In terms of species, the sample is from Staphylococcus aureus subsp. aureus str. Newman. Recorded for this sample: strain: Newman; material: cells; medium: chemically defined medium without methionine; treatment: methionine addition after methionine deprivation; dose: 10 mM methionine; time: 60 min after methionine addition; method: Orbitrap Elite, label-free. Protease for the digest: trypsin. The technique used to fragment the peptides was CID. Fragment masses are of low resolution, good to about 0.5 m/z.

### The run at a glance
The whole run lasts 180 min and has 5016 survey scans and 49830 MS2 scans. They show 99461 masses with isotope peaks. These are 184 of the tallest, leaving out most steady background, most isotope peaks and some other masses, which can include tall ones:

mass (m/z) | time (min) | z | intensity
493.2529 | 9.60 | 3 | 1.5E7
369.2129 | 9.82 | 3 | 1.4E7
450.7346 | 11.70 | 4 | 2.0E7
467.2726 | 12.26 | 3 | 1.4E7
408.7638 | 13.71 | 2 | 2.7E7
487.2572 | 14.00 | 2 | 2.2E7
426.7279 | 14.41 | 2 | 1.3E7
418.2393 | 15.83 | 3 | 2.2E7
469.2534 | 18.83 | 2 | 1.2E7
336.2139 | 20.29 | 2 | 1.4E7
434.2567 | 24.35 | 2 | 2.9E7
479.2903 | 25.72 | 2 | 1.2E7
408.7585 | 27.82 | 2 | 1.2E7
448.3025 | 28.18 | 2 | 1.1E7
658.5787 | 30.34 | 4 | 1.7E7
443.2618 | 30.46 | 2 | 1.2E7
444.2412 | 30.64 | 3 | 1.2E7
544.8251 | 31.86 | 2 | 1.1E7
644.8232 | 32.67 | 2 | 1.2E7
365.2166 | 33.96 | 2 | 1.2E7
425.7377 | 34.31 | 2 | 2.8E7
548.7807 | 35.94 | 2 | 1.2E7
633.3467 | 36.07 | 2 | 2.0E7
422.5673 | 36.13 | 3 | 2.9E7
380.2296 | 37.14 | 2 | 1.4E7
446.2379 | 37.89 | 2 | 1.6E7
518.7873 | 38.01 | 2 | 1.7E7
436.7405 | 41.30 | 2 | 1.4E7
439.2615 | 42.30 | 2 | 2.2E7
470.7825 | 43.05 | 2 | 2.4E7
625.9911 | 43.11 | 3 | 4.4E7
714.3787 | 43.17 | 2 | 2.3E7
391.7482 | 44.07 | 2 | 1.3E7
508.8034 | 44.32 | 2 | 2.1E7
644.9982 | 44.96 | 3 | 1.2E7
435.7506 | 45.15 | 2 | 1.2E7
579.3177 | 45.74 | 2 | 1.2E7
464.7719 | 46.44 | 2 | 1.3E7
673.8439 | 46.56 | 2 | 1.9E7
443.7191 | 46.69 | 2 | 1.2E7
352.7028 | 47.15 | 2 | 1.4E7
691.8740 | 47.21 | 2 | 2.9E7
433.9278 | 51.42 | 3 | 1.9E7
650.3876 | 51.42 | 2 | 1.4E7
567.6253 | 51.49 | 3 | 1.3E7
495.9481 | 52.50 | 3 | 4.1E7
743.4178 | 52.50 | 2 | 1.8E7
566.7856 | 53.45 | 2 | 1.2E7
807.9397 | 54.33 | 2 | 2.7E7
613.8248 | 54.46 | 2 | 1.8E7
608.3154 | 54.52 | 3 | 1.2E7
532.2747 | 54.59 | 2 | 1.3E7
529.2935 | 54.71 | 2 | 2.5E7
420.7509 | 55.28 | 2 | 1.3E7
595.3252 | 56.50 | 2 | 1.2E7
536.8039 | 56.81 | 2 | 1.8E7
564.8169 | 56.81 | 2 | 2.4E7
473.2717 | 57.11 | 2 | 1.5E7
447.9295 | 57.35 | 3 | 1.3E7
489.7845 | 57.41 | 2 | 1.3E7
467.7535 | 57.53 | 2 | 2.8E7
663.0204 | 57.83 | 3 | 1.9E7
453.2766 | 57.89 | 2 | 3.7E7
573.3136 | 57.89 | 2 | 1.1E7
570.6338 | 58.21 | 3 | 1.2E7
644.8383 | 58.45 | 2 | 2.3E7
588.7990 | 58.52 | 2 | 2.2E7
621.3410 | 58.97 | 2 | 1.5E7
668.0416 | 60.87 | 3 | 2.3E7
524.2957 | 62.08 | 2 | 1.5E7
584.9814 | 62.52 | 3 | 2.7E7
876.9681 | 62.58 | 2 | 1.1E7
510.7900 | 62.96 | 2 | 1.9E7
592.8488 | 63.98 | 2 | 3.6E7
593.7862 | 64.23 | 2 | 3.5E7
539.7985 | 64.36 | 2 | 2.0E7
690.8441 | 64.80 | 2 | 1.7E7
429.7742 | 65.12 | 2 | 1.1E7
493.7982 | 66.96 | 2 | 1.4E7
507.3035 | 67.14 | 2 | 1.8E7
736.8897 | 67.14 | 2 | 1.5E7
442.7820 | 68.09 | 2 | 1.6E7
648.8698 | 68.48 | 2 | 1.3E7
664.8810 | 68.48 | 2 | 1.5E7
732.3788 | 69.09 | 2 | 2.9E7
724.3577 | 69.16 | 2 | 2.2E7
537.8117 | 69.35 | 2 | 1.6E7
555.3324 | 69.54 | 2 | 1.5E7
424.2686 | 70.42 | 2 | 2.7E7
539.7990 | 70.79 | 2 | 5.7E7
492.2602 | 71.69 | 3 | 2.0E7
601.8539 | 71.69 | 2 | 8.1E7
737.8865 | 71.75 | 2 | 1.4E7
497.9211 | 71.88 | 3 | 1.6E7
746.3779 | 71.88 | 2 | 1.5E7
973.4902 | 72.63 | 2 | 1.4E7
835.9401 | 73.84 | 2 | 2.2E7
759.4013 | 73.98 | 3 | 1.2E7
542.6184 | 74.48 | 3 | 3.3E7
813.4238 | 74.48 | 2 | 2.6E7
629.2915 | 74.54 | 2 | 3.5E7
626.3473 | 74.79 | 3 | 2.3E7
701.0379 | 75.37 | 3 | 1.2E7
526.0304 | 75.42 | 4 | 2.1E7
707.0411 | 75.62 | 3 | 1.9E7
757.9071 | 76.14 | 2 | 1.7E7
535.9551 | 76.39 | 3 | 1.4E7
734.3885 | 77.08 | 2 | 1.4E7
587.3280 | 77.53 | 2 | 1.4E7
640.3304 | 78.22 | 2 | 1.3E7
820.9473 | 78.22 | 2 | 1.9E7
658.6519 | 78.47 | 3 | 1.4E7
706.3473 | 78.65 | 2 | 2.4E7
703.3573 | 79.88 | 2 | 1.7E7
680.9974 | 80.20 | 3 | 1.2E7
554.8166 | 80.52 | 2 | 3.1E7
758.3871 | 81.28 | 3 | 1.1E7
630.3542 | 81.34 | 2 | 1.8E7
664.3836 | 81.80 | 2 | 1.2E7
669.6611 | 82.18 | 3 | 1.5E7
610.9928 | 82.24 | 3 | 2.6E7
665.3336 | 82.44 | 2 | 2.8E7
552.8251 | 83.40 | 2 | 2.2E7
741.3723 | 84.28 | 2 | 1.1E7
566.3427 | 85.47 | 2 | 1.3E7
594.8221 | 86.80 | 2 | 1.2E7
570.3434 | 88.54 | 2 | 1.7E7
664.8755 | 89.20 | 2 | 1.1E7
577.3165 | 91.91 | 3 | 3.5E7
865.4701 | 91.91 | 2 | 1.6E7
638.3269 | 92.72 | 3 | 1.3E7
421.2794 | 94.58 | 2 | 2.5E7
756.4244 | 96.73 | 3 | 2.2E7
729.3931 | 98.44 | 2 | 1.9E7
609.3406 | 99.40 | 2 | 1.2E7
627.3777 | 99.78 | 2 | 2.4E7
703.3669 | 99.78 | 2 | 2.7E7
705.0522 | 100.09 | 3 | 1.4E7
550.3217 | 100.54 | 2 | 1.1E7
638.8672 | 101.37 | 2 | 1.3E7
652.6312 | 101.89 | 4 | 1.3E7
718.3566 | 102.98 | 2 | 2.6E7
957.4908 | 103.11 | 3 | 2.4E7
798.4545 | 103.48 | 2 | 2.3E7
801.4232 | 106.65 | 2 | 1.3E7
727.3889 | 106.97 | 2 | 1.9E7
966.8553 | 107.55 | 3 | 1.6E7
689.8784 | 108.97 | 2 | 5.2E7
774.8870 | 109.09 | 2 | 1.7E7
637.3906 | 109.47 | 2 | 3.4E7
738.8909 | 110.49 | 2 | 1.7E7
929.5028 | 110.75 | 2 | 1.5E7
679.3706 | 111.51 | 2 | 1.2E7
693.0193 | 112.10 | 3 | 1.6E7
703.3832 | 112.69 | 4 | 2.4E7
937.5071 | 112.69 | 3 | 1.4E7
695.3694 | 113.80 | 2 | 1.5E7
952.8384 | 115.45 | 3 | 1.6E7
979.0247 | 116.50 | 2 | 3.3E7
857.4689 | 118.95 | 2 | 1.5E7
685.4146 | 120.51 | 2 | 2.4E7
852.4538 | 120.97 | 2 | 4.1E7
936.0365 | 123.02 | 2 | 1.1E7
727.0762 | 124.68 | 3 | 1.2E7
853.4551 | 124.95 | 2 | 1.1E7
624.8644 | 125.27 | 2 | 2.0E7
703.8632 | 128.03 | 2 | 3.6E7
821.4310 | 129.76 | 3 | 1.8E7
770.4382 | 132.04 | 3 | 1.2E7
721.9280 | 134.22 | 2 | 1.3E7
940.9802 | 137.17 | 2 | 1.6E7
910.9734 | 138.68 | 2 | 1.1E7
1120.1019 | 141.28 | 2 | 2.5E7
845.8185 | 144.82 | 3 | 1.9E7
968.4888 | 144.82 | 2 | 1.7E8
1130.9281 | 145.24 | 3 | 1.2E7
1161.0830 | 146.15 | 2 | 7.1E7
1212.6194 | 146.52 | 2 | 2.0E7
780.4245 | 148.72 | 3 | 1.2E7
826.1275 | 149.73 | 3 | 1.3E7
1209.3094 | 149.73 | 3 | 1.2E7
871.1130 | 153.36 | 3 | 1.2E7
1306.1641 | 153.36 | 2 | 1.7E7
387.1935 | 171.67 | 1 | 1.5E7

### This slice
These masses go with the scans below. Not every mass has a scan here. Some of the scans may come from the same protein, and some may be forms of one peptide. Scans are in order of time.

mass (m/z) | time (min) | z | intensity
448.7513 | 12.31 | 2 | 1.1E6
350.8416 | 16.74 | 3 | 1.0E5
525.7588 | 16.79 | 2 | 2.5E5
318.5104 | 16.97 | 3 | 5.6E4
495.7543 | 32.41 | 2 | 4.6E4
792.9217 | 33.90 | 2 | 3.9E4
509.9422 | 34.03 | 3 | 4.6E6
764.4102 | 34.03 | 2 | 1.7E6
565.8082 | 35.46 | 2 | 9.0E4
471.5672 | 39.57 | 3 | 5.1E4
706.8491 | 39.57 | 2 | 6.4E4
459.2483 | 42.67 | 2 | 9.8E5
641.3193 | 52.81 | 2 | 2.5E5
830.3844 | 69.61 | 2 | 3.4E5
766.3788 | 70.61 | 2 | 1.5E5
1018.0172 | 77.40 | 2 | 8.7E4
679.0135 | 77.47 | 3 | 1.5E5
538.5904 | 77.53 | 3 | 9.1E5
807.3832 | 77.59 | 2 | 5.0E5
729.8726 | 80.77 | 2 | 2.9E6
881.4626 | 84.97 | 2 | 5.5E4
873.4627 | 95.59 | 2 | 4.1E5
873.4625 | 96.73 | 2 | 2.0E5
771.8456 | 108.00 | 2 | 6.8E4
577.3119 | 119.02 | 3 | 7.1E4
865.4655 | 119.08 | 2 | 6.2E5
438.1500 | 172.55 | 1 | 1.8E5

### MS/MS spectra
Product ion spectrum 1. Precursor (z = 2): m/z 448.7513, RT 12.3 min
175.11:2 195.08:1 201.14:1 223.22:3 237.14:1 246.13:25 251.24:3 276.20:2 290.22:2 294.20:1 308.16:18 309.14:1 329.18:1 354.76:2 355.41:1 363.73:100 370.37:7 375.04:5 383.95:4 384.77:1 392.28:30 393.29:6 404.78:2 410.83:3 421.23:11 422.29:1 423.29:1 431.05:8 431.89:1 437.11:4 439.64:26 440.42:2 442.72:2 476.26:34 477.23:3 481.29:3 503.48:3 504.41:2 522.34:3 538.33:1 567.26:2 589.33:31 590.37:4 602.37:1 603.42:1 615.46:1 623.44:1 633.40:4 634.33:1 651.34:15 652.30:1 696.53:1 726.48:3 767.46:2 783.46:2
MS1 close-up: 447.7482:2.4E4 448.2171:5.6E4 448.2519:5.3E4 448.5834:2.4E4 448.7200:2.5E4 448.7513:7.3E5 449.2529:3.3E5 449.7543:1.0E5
Candidate sequences:
* IGHITEAR (0.99)
Peak identities: 246.13 -> y2; 476.26 -> y4; 589.33 -> y5; 726.48 -> y6; 363.73 -> y6²⁺; 783.46 -> y7; 392.28 -> y7²⁺; 308.16 -> b3; 421.23 -> b4; 522.34 -> b5; 651.34 -> b6; 290.22 -> b3-H2O; 633.40 -> b6-H2O; 439.64 -> p-H2O²⁺; 422.29 -> b4 iso1; 477.23 -> y4 iso1; 590.37 -> y5 iso1; 634.33 -> b6-H2O iso1; 652.30 -> b6 iso1

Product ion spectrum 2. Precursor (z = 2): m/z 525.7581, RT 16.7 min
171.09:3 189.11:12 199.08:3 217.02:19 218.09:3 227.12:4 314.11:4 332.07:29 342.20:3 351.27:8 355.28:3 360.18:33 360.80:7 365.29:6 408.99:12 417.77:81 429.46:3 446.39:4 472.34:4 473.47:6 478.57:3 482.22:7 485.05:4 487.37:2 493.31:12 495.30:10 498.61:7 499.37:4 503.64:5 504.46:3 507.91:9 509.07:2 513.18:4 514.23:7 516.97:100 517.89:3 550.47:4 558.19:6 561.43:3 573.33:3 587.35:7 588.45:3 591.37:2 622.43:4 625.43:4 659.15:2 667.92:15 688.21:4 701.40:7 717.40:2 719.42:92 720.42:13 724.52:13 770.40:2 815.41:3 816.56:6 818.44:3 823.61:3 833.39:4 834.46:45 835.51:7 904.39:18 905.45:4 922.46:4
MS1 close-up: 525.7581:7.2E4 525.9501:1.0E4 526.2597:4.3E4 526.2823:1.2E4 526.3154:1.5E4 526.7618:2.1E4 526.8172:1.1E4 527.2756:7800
Candidate sequences:
* SEDPEKFAK (0.99)
Peak identities: 218.09 -> y2; 365.29 -> y3; 493.31 -> y4; 622.43 -> y5; 719.42 -> y6; 360.18 -> y6²⁺; 834.46 -> y7; 417.77 -> y7²⁺; 217.02 -> b2; 332.07 -> b3; 558.19 -> b5; 833.39 -> b7; 904.39 -> b8; 701.40 -> y6-H2O; 199.08 -> b2-H2O; 314.11 -> b3-H2O; 815.41 -> b7-H2O; 189.11 -> a2; 516.97 -> p-H2O²⁺; 720.42 -> y6 iso1; 835.51 -> y7 iso1; 905.45 -> b8 iso1

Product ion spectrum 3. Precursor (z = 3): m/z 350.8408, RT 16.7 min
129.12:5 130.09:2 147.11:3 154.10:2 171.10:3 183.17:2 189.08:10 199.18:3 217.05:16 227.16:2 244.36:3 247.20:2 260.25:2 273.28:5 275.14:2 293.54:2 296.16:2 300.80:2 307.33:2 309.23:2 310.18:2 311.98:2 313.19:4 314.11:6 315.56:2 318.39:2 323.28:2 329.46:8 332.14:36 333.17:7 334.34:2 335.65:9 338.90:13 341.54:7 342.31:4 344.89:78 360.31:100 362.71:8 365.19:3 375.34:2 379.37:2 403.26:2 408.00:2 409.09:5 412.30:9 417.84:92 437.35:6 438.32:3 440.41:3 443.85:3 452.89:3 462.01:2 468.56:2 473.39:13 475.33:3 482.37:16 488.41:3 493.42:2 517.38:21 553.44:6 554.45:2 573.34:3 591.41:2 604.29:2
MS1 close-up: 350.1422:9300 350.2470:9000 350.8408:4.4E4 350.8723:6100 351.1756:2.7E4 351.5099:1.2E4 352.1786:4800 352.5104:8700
Same neutral mass as scan 2, in a different charge state and at about the same time. Recurring here: that scan's b2, b3, y3, y6²⁺ and y7²⁺.
Candidate sequences:
* SEDPEKFAK (0.99)
Peak identities: 147.11 -> y1; 365.19 -> y3; 247.20 -> y4²⁺; 360.31 -> y6²⁺; 417.84 -> y7²⁺; 482.37 -> y8²⁺; 217.05 -> b2; 332.14 -> b3; 452.89 -> b8²⁺; 473.39 -> y8-H2O²⁺; 314.11 -> b3-H2O; 189.08 -> a2; 344.89 -> p-H2O³⁺

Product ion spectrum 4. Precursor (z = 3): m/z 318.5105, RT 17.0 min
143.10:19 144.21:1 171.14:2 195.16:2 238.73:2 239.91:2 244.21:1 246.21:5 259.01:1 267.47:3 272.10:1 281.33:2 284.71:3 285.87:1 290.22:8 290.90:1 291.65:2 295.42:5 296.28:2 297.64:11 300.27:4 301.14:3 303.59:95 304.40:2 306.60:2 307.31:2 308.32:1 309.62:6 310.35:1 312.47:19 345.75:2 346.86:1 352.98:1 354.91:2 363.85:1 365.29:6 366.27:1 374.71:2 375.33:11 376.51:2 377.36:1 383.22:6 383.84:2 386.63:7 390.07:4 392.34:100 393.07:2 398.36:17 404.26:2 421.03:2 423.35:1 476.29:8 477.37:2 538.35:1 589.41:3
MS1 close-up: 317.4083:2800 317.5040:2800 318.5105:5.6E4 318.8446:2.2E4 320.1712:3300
Candidate sequences:
* [Carbamidomethyl]-IGHITEAR (0.45)
* IGH[Carbamidomethyl]ITEAR (0.45)
Peak identities (best match): 246.21 -> y2; 375.33 -> y3; 476.29 -> y4; 589.41 -> y5; 295.42 -> y5²⁺; 392.34 -> y7²⁺; 365.29 -> b3; 290.22 -> b5²⁺; 143.10 -> a1; 366.27 -> b3 iso1; 376.51 -> y3 iso1; 477.37 -> y4 iso1

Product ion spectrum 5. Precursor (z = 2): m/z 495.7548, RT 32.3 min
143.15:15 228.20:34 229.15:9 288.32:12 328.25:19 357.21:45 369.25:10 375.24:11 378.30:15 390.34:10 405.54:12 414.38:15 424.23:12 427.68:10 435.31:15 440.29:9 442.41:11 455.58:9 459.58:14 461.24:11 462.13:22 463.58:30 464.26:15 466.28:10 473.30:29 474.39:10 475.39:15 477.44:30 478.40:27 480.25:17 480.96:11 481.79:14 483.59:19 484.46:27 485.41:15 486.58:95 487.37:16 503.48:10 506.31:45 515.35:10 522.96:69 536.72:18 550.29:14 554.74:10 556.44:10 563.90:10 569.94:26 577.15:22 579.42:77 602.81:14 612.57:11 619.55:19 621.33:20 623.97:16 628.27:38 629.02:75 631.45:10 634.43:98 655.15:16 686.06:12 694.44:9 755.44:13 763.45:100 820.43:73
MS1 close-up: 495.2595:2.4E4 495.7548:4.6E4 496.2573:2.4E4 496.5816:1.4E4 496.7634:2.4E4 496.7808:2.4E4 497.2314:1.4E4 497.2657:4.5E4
Candidate sequences:
* [Carbamidomethyl]-IGEGAAM[Oxidation]LR (0.90)
Peak identities: 288.32 -> y2; 435.31 -> y3; 506.31 -> y4; 634.43 -> y6; 763.45 -> y7; 820.43 -> y8; 228.20 -> b2; 357.21 -> b3; 143.15 -> a1; 486.58 -> p-H2O²⁺

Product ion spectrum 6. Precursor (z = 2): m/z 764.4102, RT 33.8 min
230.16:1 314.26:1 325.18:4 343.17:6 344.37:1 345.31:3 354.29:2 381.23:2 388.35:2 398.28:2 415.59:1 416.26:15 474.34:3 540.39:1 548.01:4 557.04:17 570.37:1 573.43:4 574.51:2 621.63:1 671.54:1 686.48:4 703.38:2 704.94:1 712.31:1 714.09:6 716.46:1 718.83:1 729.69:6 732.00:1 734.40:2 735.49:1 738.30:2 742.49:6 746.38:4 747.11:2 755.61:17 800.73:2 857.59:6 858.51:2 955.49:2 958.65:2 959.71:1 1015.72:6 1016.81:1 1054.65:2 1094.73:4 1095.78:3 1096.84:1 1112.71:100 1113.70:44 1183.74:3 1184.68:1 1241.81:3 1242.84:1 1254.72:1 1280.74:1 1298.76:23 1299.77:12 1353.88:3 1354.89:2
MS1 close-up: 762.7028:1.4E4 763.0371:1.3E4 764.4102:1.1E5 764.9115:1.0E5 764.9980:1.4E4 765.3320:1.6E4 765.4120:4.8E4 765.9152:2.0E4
Candidate sequences:
* TKGEPGTGNIVEAVR (0.99)
Peak identities: 345.31 -> y3; 474.34 -> y4; 573.43 -> y5; 686.48 -> y6; 857.59 -> y8; 958.65 -> y9; 1015.72 -> y10; 1112.71 -> y11; 557.04 -> y11²⁺; 1241.81 -> y12; 1298.76 -> y13; 714.09 -> y14²⁺; 416.26 -> b4; 1054.65 -> b11; 1183.74 -> b12; 1254.72 -> b13; 1353.88 -> b14; 1094.73 -> y11-H2O; 548.01 -> y11-H2O²⁺; 398.28 -> b4-H2O; 755.61 -> p-H2O²⁺; 574.51 -> y5 iso1; 858.51 -> y8 iso1; 959.71 -> y9 iso1; 1016.81 -> y10 iso1; 1095.78 -> y11-H2O iso1; 1113.70 -> y11 iso1; 1184.68 -> b12 iso1; 1242.84 -> y12 iso1; 1299.77 -> y13 iso1; 1354.89 -> b14 iso1

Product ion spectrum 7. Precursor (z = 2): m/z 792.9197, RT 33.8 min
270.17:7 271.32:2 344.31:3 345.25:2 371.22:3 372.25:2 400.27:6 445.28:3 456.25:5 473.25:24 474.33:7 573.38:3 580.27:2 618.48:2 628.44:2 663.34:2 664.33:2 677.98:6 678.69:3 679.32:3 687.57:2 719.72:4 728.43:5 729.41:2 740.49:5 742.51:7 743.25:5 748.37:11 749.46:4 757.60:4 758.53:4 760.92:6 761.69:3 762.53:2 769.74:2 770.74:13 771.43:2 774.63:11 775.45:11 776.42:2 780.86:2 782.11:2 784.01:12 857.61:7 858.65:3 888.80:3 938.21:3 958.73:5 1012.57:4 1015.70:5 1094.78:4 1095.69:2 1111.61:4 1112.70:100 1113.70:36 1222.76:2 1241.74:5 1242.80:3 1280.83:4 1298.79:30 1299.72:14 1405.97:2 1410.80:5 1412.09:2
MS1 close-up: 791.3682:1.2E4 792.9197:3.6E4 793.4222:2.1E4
Candidate sequences:
* [Carbamidomethyl]-TKGEPGTGNIVEAVR (0.40)
* TK[Carbamidomethyl]GEPGTGNIVEAVR (0.30)
Peak identities (best match): 474.33 -> y4; 573.38 -> y5; 857.61 -> y8; 958.73 -> y9; 1015.70 -> y10; 1112.70 -> y11; 1241.74 -> y12; 1298.79 -> y13; 344.31 -> b3; 473.25 -> b4; 728.43 -> b7; 1012.57 -> b10; 1111.61 -> b11; 1410.80 -> b14; 1280.83 -> y13-H2O; 270.17 -> b2-NH3; 456.25 -> b4-NH3; 1222.76 -> b12-H2O; 445.28 -> a4; 784.01 -> p-H2O²⁺; 729.41 -> b7 iso1; 858.65 -> y8 iso1; 1113.70 -> y11 iso1; 1242.80 -> y12 iso1; 1299.72 -> y13 iso1

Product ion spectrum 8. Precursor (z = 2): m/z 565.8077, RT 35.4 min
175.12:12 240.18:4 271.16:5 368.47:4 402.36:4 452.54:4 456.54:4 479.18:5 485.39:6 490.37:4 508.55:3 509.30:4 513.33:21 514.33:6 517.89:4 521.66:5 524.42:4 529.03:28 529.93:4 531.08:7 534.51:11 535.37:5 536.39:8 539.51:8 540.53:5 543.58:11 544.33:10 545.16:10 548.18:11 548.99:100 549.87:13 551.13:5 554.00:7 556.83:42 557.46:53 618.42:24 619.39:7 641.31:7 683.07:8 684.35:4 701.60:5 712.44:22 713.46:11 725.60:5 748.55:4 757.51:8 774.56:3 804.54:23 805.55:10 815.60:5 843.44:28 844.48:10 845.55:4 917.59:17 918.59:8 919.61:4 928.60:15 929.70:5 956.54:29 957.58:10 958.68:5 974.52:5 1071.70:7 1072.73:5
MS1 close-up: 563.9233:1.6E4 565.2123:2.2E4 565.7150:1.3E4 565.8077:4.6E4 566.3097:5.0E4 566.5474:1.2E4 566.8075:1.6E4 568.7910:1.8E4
Candidate sequences:
* [Carbamidomethyl]-RIGEGAAMLR (0.35)
* RIGE[Carbamidomethyl]GAAMLR (0.25)
Peak identities (best match): 175.12 -> y1; 490.37 -> y4; 618.42 -> y6; 804.54 -> y8; 917.59 -> y9; 513.33 -> b4; 641.31 -> b6; 712.44 -> b7; 843.44 -> b8; 956.54 -> b9; 271.16 -> y2-NH3; 402.36 -> y3-NH3; 544.33 -> y5-NH3; 485.39 -> a4; 928.60 -> a9; 556.83 -> p-H2O²⁺; 514.33 -> b4 iso1; 619.39 -> y6 iso1; 713.46 -> b7 iso1; 805.55 -> y8 iso1; 844.48 -> b8 iso1; 918.59 -> y9 iso1; 957.58 -> b9 iso1

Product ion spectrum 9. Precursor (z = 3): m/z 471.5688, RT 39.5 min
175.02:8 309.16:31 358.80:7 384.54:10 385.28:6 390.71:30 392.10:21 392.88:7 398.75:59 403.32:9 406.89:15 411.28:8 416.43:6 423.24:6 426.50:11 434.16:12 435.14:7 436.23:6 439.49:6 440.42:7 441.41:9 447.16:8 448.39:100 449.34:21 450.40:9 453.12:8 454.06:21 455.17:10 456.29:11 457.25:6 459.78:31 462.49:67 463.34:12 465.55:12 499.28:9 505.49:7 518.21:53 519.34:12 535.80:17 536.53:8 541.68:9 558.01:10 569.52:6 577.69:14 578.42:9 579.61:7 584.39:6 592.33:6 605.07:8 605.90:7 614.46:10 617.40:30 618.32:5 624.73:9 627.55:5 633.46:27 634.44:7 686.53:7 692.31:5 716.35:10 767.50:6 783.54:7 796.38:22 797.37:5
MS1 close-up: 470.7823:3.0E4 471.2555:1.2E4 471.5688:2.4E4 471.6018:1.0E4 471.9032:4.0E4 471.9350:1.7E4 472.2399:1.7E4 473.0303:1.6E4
Candidate sequences:
* GHVPELYVDNNR (0.99)
Peak identities: 175.02 -> y1; 403.32 -> y3; 518.21 -> y4; 617.40 -> y5; 309.16 -> y5²⁺; 390.71 -> y6²⁺; 633.46 -> b6; 796.38 -> b7; 398.75 -> b7²⁺; 448.39 -> b8²⁺; 385.28 -> y3-H2O; 519.34 -> y4 iso1; 618.32 -> y5 iso1; 634.44 -> b6 iso1; 797.37 -> b7 iso1

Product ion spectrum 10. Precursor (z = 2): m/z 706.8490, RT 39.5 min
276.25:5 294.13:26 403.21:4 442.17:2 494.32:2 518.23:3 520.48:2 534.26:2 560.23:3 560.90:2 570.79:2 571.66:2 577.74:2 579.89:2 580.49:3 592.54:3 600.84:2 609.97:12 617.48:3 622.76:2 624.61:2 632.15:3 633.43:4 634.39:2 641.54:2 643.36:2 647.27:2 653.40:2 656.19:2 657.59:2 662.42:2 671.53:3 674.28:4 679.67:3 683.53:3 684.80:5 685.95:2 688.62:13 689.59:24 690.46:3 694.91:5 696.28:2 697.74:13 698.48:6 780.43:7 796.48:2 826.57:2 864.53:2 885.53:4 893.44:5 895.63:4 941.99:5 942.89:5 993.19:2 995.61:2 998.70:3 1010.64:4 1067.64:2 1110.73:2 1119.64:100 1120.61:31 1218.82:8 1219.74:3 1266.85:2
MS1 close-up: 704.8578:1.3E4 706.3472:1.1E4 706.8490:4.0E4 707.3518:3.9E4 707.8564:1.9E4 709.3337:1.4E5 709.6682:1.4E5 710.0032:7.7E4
Same neutral mass as scan 9, at another charge and at about the same time. The peaks in common include that scan's b6, b7, y3, y4 and y5.
Candidate sequences:
* GHVPELYVDNNR (0.99)
Peak identities: 403.21 -> y3; 518.23 -> y4; 617.48 -> y5; 780.43 -> y6; 893.44 -> y7; 1119.64 -> y9; 1218.82 -> y10; 609.97 -> y10²⁺; 294.13 -> b3; 633.43 -> b6; 796.48 -> b7; 895.63 -> b8; 1010.64 -> b9; 276.25 -> b3-H2O; 697.74 -> p-H2O²⁺; 634.39 -> b6 iso1; 1120.61 -> y9 iso1; 1219.74 -> y10 iso1

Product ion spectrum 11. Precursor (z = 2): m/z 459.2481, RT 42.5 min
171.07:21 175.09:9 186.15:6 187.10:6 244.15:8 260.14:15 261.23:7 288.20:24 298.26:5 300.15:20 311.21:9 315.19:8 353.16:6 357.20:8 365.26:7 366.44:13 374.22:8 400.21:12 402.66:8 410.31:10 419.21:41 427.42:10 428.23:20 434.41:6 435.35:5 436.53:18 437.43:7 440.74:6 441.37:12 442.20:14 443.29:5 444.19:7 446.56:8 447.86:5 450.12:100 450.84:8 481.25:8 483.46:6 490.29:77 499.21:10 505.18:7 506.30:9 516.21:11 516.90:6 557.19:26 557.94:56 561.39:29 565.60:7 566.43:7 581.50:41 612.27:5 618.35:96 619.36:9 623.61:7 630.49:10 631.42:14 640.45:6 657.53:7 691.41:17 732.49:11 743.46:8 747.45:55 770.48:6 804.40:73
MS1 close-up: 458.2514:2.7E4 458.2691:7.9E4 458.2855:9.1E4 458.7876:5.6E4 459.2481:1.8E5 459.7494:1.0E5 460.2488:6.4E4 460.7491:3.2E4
Compared with scan 5, the neutral mass is about 73.01 Da lighter. The peaks in common include that scan's y2. Shifted by that mass: scan 5's y6 to 561.39 (y5 here), y8 to 747.45 (y7 here).
Candidate sequences:
* IGEGAAMLR (0.99)
Peak identities: 175.09 -> y1; 288.20 -> y2; 419.21 -> y3; 490.29 -> y4; 561.39 -> y5; 618.35 -> y6; 747.45 -> y7; 374.22 -> y7²⁺; 804.40 -> y8; 402.66 -> y8²⁺; 171.07 -> b2; 300.15 -> b3; 357.20 -> b4; 428.23 -> b5; 499.21 -> b6; 743.46 -> b8; 481.25 -> b6-H2O; 612.27 -> b7-H2O; 400.21 -> a5; 450.12 -> p-H2O²⁺; 619.36 -> y6 iso1

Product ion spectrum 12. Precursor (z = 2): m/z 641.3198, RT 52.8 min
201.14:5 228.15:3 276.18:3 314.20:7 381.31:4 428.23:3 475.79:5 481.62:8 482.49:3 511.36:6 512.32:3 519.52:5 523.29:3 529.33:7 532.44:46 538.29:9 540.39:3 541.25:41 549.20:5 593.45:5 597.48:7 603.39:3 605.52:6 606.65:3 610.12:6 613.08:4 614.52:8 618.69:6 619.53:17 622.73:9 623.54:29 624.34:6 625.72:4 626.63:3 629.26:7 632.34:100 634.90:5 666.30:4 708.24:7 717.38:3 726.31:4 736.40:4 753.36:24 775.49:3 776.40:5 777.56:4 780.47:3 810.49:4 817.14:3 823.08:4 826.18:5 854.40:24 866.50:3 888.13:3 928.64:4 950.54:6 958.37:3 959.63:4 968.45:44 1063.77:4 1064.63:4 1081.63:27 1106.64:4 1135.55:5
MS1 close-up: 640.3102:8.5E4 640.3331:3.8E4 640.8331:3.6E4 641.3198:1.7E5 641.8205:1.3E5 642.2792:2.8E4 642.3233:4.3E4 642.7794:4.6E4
Candidate sequences:
* SIINTSQDFEK (0.99)
Peak identities: 276.18 -> y2; 538.29 -> y4; 666.30 -> y5; 753.36 -> y6; 854.40 -> y7; 968.45 -> y8; 1081.63 -> y9; 541.25 -> y9²⁺; 201.14 -> b2; 314.20 -> b3; 428.23 -> b4; 529.33 -> b5; 1135.55 -> b10; 736.40 -> y6-NH3; 532.44 -> y9-H2O²⁺; 511.36 -> b5-H2O; 726.31 -> b7-H2O; 632.34 -> p-H2O²⁺

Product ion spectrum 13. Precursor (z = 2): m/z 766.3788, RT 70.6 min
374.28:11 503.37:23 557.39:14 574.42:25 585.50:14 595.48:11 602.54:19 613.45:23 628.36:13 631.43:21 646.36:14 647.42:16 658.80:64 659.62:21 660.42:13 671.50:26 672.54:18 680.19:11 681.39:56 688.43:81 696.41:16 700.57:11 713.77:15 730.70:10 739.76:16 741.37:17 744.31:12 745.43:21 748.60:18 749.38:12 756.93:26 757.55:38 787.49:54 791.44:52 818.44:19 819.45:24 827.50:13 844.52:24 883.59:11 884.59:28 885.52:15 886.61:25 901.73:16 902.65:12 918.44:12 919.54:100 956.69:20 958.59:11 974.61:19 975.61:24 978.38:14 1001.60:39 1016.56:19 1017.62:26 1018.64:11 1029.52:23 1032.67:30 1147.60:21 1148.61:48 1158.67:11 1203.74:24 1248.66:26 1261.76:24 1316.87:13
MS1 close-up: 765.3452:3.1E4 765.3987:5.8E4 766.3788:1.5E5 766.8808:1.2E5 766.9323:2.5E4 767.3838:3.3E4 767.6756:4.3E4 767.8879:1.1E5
Candidate sequences:
* [Carbamidomethyl]-GGVIM[Oxidation]DVVNAEQAR (0.65)
Peak identities: 374.28 -> y3; 503.37 -> y4; 574.42 -> y5; 688.43 -> y6; 787.49 -> y7; 886.61 -> y8; 1001.60 -> y9; 1148.61 -> y10; 1261.76 -> y11; 631.43 -> y11²⁺; 646.36 -> b6; 745.43 -> b7; 844.52 -> b8; 958.59 -> b9; 1029.52 -> b10; 1158.67 -> b11; 557.39 -> y5-NH3; 628.36 -> b6-H2O; 757.55 -> p-H2O²⁺

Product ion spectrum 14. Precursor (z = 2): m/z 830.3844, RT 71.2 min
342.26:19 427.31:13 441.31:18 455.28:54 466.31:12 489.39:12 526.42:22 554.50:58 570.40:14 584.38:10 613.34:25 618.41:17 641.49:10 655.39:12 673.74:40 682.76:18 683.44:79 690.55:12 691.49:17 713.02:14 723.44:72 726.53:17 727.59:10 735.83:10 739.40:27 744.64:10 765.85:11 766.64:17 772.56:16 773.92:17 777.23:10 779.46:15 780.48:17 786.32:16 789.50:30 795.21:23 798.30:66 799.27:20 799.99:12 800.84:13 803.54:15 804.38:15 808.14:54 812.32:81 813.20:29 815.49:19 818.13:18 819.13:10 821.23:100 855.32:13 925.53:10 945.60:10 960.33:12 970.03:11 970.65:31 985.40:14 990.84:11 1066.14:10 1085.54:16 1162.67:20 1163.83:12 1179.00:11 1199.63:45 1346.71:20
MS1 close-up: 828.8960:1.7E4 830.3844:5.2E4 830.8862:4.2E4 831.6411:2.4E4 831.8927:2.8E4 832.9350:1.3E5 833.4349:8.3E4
Candidate sequences:
* LTVM[Oxidation]NDDEIM[Oxidation]TFAK (0.99)
Peak identities: 466.31 -> y4; 613.34 -> y5; 726.53 -> y6; 970.65 -> y8; 1085.54 -> y9; 1199.63 -> y10; 1346.71 -> y11; 673.74 -> y11²⁺; 723.44 -> y12²⁺; 773.92 -> y13²⁺; 690.55 -> b6; 821.23 -> p-H2O²⁺; 727.59 -> y6 iso1

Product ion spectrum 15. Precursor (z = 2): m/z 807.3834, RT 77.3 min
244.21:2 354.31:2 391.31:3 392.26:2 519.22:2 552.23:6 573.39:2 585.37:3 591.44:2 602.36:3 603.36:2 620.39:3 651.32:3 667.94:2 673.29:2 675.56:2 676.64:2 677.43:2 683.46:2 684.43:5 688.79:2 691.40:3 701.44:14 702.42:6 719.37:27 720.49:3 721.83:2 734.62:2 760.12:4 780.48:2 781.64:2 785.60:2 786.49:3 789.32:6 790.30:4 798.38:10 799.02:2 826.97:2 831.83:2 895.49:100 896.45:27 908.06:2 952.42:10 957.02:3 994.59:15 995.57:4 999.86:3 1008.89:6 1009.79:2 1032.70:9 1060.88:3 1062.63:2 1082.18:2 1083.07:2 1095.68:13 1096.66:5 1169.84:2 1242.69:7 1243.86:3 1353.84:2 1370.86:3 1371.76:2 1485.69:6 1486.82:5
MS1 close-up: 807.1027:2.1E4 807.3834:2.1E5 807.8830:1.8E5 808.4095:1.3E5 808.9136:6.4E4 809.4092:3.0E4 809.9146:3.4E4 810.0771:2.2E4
Candidate sequences:
* KDQFTVPFVC[Carbamidomethyl]GC[Carbamidomethyl]R (0.99)
Peak identities: 552.23 -> y4; 651.32 -> y5; 798.38 -> y6; 895.49 -> y7; 994.59 -> y8; 1095.68 -> y9; 1242.69 -> y10; 1485.69 -> y12; 244.21 -> b2; 519.22 -> b4; 620.39 -> b5; 719.37 -> b6; 1062.63 -> b9; 602.36 -> b5-H2O; 701.44 -> b6-H2O; 691.40 -> a6; 720.49 -> b6 iso1; 896.45 -> y7 iso1; 995.57 -> y8 iso1; 1096.66 -> y9 iso1; 1243.86 -> y10 iso1; 1486.82 -> y12 iso1

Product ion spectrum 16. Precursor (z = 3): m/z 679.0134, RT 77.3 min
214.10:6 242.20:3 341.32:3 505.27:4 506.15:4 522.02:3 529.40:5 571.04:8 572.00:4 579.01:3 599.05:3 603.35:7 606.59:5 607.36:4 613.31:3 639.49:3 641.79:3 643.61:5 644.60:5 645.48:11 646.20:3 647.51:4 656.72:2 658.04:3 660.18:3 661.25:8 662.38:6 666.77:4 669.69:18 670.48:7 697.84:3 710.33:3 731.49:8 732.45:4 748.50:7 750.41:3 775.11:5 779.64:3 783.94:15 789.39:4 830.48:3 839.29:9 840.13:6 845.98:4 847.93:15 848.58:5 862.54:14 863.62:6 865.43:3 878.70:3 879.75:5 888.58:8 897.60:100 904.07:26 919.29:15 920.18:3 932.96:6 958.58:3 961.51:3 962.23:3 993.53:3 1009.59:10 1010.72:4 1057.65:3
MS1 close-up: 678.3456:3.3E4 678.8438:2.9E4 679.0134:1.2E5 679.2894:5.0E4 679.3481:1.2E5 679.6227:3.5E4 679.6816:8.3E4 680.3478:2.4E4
Candidate sequences:
* [Carbamidomethyl]-AIVQATTHYQDYELIGR (0.70)
Peak identities: 750.41 -> y6; 865.43 -> y7; 993.53 -> y8; 579.01 -> y9²⁺; 647.51 -> y10²⁺; 697.84 -> y11²⁺; 748.50 -> y12²⁺; 783.94 -> y13²⁺; 847.93 -> y14²⁺; 897.60 -> y15²⁺; 242.20 -> b2; 341.32 -> b3; 789.39 -> b13²⁺; 845.98 -> b14²⁺; 862.54 -> b8-NH3; 839.29 -> y14-H2O²⁺ or y14-NH3²⁺; 863.62 -> b8-NH3 iso1

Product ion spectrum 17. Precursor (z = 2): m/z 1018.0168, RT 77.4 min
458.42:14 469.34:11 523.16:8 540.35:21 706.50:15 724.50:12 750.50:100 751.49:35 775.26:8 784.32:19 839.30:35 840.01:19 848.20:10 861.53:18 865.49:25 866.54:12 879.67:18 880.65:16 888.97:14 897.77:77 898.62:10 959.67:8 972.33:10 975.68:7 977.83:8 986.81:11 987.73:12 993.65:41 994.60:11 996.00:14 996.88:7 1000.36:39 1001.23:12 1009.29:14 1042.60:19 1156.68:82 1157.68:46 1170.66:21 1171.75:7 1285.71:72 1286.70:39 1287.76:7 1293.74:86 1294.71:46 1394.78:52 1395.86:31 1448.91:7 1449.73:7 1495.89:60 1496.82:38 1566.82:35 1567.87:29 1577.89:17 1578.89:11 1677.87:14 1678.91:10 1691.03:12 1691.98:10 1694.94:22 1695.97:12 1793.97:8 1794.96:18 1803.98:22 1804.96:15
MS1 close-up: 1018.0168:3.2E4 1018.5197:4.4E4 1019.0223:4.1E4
Candidate sequences:
* [Carbamidomethyl]-AIVQATTHYQDYELIGR (0.60)
Peak identities: 458.42 -> y4; 750.50 -> y6; 865.49 -> y7; 993.65 -> y8; 1156.68 -> y9; 1293.74 -> y10; 1394.78 -> y11; 1495.89 -> y12; 1566.82 -> y13; 784.32 -> y13²⁺; 1694.94 -> y14; 848.20 -> y14²⁺; 1793.97 -> y15; 897.77 -> y15²⁺; 469.34 -> b4; 540.35 -> b5; 879.67 -> b8; 1042.60 -> b9; 1170.66 -> b10; 1285.71 -> b11; 1448.91 -> b12; 1577.89 -> b13; 1691.03 -> b14; 1803.98 -> b15; 975.68 -> y8-H2O; 1677.87 -> y14-NH3; 724.50 -> b7-H2O; 861.53 -> b8-H2O; 1009.29 -> p-H2O²⁺; 751.49 -> y6 iso1; 866.54 -> y7 iso1; 994.60 -> y8 iso1; 1157.68 -> y9 iso1; 1171.75 -> b10 iso1; 1286.70 -> b11 iso1; 1294.71 -> y10 iso1; 1395.86 -> y11 iso1; 1449.73 -> b12 iso1; 1496.82 -> y12 iso1; 1567.87 -> y13 iso1; 1578.89 -> b13 iso1; 1678.91 -> y14-NH3 iso1; 1691.98 -> b14 iso1; 1695.97 -> y14 iso1; 1804.96 -> b15 iso1

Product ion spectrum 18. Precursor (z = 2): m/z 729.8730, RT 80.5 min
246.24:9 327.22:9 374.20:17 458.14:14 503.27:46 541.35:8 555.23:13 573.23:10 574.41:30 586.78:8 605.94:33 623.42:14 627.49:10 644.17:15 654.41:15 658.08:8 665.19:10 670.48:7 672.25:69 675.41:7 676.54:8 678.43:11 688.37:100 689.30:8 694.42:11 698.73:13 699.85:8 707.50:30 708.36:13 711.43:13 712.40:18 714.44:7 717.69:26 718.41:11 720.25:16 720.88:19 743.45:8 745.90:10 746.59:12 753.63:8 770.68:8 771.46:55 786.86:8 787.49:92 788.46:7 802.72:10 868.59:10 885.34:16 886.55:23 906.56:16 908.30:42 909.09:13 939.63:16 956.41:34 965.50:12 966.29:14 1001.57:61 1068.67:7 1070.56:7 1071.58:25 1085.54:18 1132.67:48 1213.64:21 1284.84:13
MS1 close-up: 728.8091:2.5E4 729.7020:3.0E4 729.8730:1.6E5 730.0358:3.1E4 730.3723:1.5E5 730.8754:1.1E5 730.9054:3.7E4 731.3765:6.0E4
Candidate sequences:
* GGVIMDVVNAEQAR (0.99)
Peak identities: 246.24 -> y2; 374.20 -> y3; 503.27 -> y4; 574.41 -> y5; 688.37 -> y6; 787.49 -> y7; 886.55 -> y8; 1001.57 -> y9; 1132.67 -> y10; 623.42 -> y11²⁺; 327.22 -> b4; 458.14 -> b5; 573.23 -> b6; 672.25 -> b7; 771.46 -> b8; 885.34 -> b9; 956.41 -> b10; 1085.54 -> b11; 1213.64 -> b12; 670.48 -> y6-H2O; 555.23 -> b6-H2O; 654.41 -> b7-H2O; 753.63 -> b8-H2O; 1068.67 -> b11-NH3; 743.45 -> a8; 868.59 -> y8-H2O or b9-NH3; 720.88 -> p-H2O²⁺; 689.30 -> y6 iso1; 788.46 -> y7 iso1

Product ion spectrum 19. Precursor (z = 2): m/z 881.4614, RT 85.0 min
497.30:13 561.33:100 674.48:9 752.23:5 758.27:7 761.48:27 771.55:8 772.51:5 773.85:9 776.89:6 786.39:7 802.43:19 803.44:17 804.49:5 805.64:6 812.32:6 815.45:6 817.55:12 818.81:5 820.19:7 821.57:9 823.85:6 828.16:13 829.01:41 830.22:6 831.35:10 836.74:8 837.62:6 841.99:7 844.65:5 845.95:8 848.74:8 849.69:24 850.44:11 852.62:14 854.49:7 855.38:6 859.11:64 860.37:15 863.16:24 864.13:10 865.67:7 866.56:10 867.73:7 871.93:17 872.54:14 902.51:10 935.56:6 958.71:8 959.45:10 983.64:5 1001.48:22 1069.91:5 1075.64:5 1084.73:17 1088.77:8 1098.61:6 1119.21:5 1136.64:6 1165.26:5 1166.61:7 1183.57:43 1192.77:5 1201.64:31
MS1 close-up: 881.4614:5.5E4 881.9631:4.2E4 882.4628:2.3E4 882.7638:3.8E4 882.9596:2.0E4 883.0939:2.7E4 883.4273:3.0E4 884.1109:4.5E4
Candidate sequences:
* IVEEVM[Oxidation]NAVSIPVM[Oxidation]AK (0.90)
Peak identities: 561.33 -> y5; 674.48 -> y6; 761.48 -> y7; 860.37 -> y8; 1192.77 -> y11; 831.35 -> b7; 902.51 -> b8; 1001.48 -> b9; 1201.64 -> b11; 1183.57 -> b11-H2O; 872.54 -> p-H2O²⁺

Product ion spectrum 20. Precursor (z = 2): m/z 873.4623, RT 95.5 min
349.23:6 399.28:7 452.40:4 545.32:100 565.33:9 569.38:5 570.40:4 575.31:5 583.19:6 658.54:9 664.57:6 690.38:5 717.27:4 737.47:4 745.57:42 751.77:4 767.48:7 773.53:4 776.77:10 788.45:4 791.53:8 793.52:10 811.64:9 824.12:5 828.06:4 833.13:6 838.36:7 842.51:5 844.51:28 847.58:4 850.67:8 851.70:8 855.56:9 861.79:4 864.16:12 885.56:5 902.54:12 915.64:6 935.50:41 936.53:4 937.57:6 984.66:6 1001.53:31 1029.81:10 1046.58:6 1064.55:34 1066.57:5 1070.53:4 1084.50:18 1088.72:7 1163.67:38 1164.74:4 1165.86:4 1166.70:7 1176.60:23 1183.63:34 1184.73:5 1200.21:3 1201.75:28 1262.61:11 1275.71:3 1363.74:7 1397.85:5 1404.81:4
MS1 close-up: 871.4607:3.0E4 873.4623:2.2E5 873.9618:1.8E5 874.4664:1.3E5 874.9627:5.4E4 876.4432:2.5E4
Relative to scan 19, this peptide measures about 16.00 Da lighter. Recurring here: that scan's b8, b9 and b11. Shifted by that mass: scan 19's y5 to 545.32, y6 to 658.54, y7 to 745.57, y8 to 844.51, y11 to 1176.60.
Candidate sequences:
* IVEEVM[Oxidation]NAVSIPVMAK (0.99)
Peak identities: 349.23 -> y3; 545.32 -> y5; 658.54 -> y6; 745.57 -> y7; 844.51 -> y8; 915.64 -> y9; 1029.81 -> y10; 1176.60 -> y11; 1275.71 -> y12; 1404.81 -> y13; 767.48 -> y14²⁺; 717.27 -> b6; 902.54 -> b8; 1001.53 -> b9; 1088.72 -> b10; 1201.75 -> b11; 1397.85 -> b13; 885.56 -> b8-NH3; 984.66 -> b9-NH3; 1070.53 -> b10-H2O; 1183.63 -> b11-H2O

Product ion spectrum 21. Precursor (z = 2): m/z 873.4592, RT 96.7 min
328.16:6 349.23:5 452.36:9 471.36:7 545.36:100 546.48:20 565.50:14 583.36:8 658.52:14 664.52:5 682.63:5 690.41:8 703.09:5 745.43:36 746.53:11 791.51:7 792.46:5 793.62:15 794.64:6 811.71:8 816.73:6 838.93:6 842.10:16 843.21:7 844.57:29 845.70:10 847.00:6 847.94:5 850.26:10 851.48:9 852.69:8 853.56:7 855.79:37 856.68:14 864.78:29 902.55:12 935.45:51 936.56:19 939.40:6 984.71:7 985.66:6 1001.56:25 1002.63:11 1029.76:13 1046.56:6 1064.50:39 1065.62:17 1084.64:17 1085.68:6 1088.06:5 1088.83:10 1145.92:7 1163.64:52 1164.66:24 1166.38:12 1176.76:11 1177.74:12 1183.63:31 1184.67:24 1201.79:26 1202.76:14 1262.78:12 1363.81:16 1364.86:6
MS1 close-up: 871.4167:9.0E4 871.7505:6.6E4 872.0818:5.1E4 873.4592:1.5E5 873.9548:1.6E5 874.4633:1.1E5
Same precursor as scan 20. The peaks in common include scan 20's b11, y3, y5, y6, y7, y8, y10 and y11.
Candidate sequences:
* IVEEVM[Oxidation]NAVSIPVMAK (0.99)
Peak identities: 349.23 -> y3; 545.36 -> y5; 658.52 -> y6; 745.43 -> y7; 844.57 -> y8; 1029.76 -> y10; 1176.76 -> y11; 703.09 -> y13²⁺; 471.36 -> b4; 902.55 -> b8; 1001.56 -> b9; 1088.83 -> b10; 1201.79 -> b11; 984.71 -> b9-NH3; 1183.63 -> b11-H2O; 864.78 -> p-H2O²⁺; 546.48 -> y5 iso1; 746.53 -> y7 iso1; 845.70 -> y8 iso1; 1002.63 -> b9 iso1; 1202.76 -> b11 iso1

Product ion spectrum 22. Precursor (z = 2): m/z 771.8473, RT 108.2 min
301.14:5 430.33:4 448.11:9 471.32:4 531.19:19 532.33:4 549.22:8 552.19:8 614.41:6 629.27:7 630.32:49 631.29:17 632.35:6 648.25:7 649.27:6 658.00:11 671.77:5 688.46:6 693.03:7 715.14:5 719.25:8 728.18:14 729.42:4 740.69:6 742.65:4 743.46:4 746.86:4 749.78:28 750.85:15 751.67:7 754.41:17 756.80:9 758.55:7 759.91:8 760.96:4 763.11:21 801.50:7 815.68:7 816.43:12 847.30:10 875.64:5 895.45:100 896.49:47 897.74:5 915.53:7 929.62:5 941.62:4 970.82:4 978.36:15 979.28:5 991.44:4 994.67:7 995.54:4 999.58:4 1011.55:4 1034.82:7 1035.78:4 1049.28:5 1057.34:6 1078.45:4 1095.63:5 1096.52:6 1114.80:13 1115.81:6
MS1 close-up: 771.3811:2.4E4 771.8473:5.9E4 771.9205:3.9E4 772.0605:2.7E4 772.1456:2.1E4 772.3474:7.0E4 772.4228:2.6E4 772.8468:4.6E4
Candidate sequences:
* [Carbamidomethyl]-DQFTVPFVC[Carbamidomethyl]GC[Carbamidomethyl]R (0.30)
Peak identities: 552.19 -> y4; 895.45 -> y7; 1095.63 -> y9; 301.14 -> b2; 448.11 -> b3; 549.22 -> b4; 648.25 -> b5; 991.44 -> b8; 1078.45 -> y9-NH3; 531.19 -> b4-H2O; 630.32 -> b5-H2O; 728.18 -> b6-NH3; 763.11 -> p-H2O²⁺; 896.49 -> y7 iso1

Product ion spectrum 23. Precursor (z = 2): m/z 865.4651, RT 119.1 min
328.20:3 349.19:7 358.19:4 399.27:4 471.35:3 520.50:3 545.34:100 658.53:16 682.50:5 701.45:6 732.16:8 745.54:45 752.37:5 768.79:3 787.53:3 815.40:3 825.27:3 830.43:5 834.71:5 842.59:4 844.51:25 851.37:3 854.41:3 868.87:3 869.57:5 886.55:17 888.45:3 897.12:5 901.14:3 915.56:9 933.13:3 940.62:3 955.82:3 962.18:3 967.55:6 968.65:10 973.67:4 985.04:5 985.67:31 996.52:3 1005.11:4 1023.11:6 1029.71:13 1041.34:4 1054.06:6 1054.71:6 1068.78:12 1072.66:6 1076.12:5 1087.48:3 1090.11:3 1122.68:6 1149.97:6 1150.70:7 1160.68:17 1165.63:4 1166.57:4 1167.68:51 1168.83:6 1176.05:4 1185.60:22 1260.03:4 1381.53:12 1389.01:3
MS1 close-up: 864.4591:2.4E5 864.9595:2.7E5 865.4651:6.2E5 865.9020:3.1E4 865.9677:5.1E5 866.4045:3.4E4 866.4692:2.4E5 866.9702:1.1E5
Compared with scan 21, this peptide measures about 15.99 Da lighter. Recurring here: scan 21's b4, y3, y5, y6, y7, y8 and y10. Shifted by that mass: that scan's b8 to 886.55, b9 to 985.67, b10 to 1072.66, b11 to 1185.60, y11 to 1160.68.
Candidate sequences:
* IVEEVMNAVSIPVMAK (0.99)
Peak identities: 349.19 -> y3; 545.34 -> y5; 658.53 -> y6; 745.54 -> y7; 844.51 -> y8; 915.56 -> y9; 1029.71 -> y10; 1160.68 -> y11; 471.35 -> b4; 701.45 -> b6; 815.40 -> b7; 886.55 -> b8; 985.67 -> b9; 1072.66 -> b10; 1185.60 -> b11; 1381.53 -> b13; 869.57 -> b8-NH3; 967.55 -> b9-H2O; 968.65 -> b9-NH3; 1054.71 -> b10-H2O; 1167.68 -> b11-H2O; 787.53 -> a7; 1168.83 -> b11-H2O iso1

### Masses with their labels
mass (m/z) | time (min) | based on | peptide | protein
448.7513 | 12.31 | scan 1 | IGHITEAR | pdxS
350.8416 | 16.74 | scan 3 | SEDPEKFAK | pdxS
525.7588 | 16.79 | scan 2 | SEDPEKFAK | pdxS
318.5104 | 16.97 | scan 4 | [Carbamidomethyl]-IGHITEAR (site uncertain) | pdxS
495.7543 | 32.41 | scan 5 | [Carbamidomethyl]-IGEGAAM[Oxidation]LR | pdxS
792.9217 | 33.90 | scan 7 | [Carbamidomethyl]-TKGEPGTGNIVEAVR (only a guess) | pdxS, if the peptide is right
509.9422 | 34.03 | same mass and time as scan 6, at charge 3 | TKGEPGTGNIVEAVR | pdxS
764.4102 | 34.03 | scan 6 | TKGEPGTGNIVEAVR | pdxS
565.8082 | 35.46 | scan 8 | [Carbamidomethyl]-RIGEGAAMLR (only a guess) | pdxS, if the peptide is right
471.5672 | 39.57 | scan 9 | GHVPELYVDNNR | dnaI
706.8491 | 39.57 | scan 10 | GHVPELYVDNNR | dnaI
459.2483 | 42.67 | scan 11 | IGEGAAMLR | pdxS
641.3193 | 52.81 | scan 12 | SIINTSQDFEK | dnaI
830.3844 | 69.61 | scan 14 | LTVM[Oxidation]NDDEIM[Oxidation]TFAK | pdxS
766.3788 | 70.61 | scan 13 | [Carbamidomethyl]-GGVIM[Oxidation]DVVNAEQAR (uncertain) | pdxS, if the peptide is right
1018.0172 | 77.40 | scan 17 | [Carbamidomethyl]-AIVQATTHYQDYELIGR (uncertain) | pdxS, if the peptide is right
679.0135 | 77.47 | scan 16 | [Carbamidomethyl]-AIVQATTHYQDYELIGR (uncertain) | pdxS, if the peptide is right
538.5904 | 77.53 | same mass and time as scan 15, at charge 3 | KDQFTVPFVC[Carbamidomethyl]GC[Carbamidomethyl]R | pdxS
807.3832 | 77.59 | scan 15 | KDQFTVPFVC[Carbamidomethyl]GC[Carbamidomethyl]R | pdxS
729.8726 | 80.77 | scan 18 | GGVIMDVVNAEQAR | pdxS
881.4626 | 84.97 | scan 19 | IVEEVM[Oxidation]NAVSIPVM[Oxidation]AK | pdxS
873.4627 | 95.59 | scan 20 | IVEEVM[Oxidation]NAVSIPVMAK | pdxS
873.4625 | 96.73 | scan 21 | IVEEVM[Oxidation]NAVSIPVMAK | pdxS
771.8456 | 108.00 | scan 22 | [Carbamidomethyl]-DQFTVPFVC[Carbamidomethyl]GC[Carbamidomethyl]R (only a guess) | pdxS, if the peptide is right
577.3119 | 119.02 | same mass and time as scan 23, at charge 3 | IVEEVMNAVSIPVMAK | pdxS
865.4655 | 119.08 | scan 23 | IVEEVMNAVSIPVMAK | pdxS
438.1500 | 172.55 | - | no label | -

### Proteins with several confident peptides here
- Scans 1, 2, 3, 4, 5, 6, 11, 14, 15, 18, 19, 20, 21 and 23: 8 peptides of Pyridoxal 5'-phosphate synthase subunit PdxS (pdxS, A6QEH1). These scans cover residues 20-33, 67-82, 85-92, 119-131, 140-163, 175-188 and 242-250 of its 295 residues. Scans 7, 8, 13, 16, 17 and 22 may belong here too.
- Scans 9, 10 and 12: 2 peptides of Primosomal protein DnaI (dnaI, A0A0H3K8Y4). These scans cover residues 6-16 and 78-89 of its 306 residues.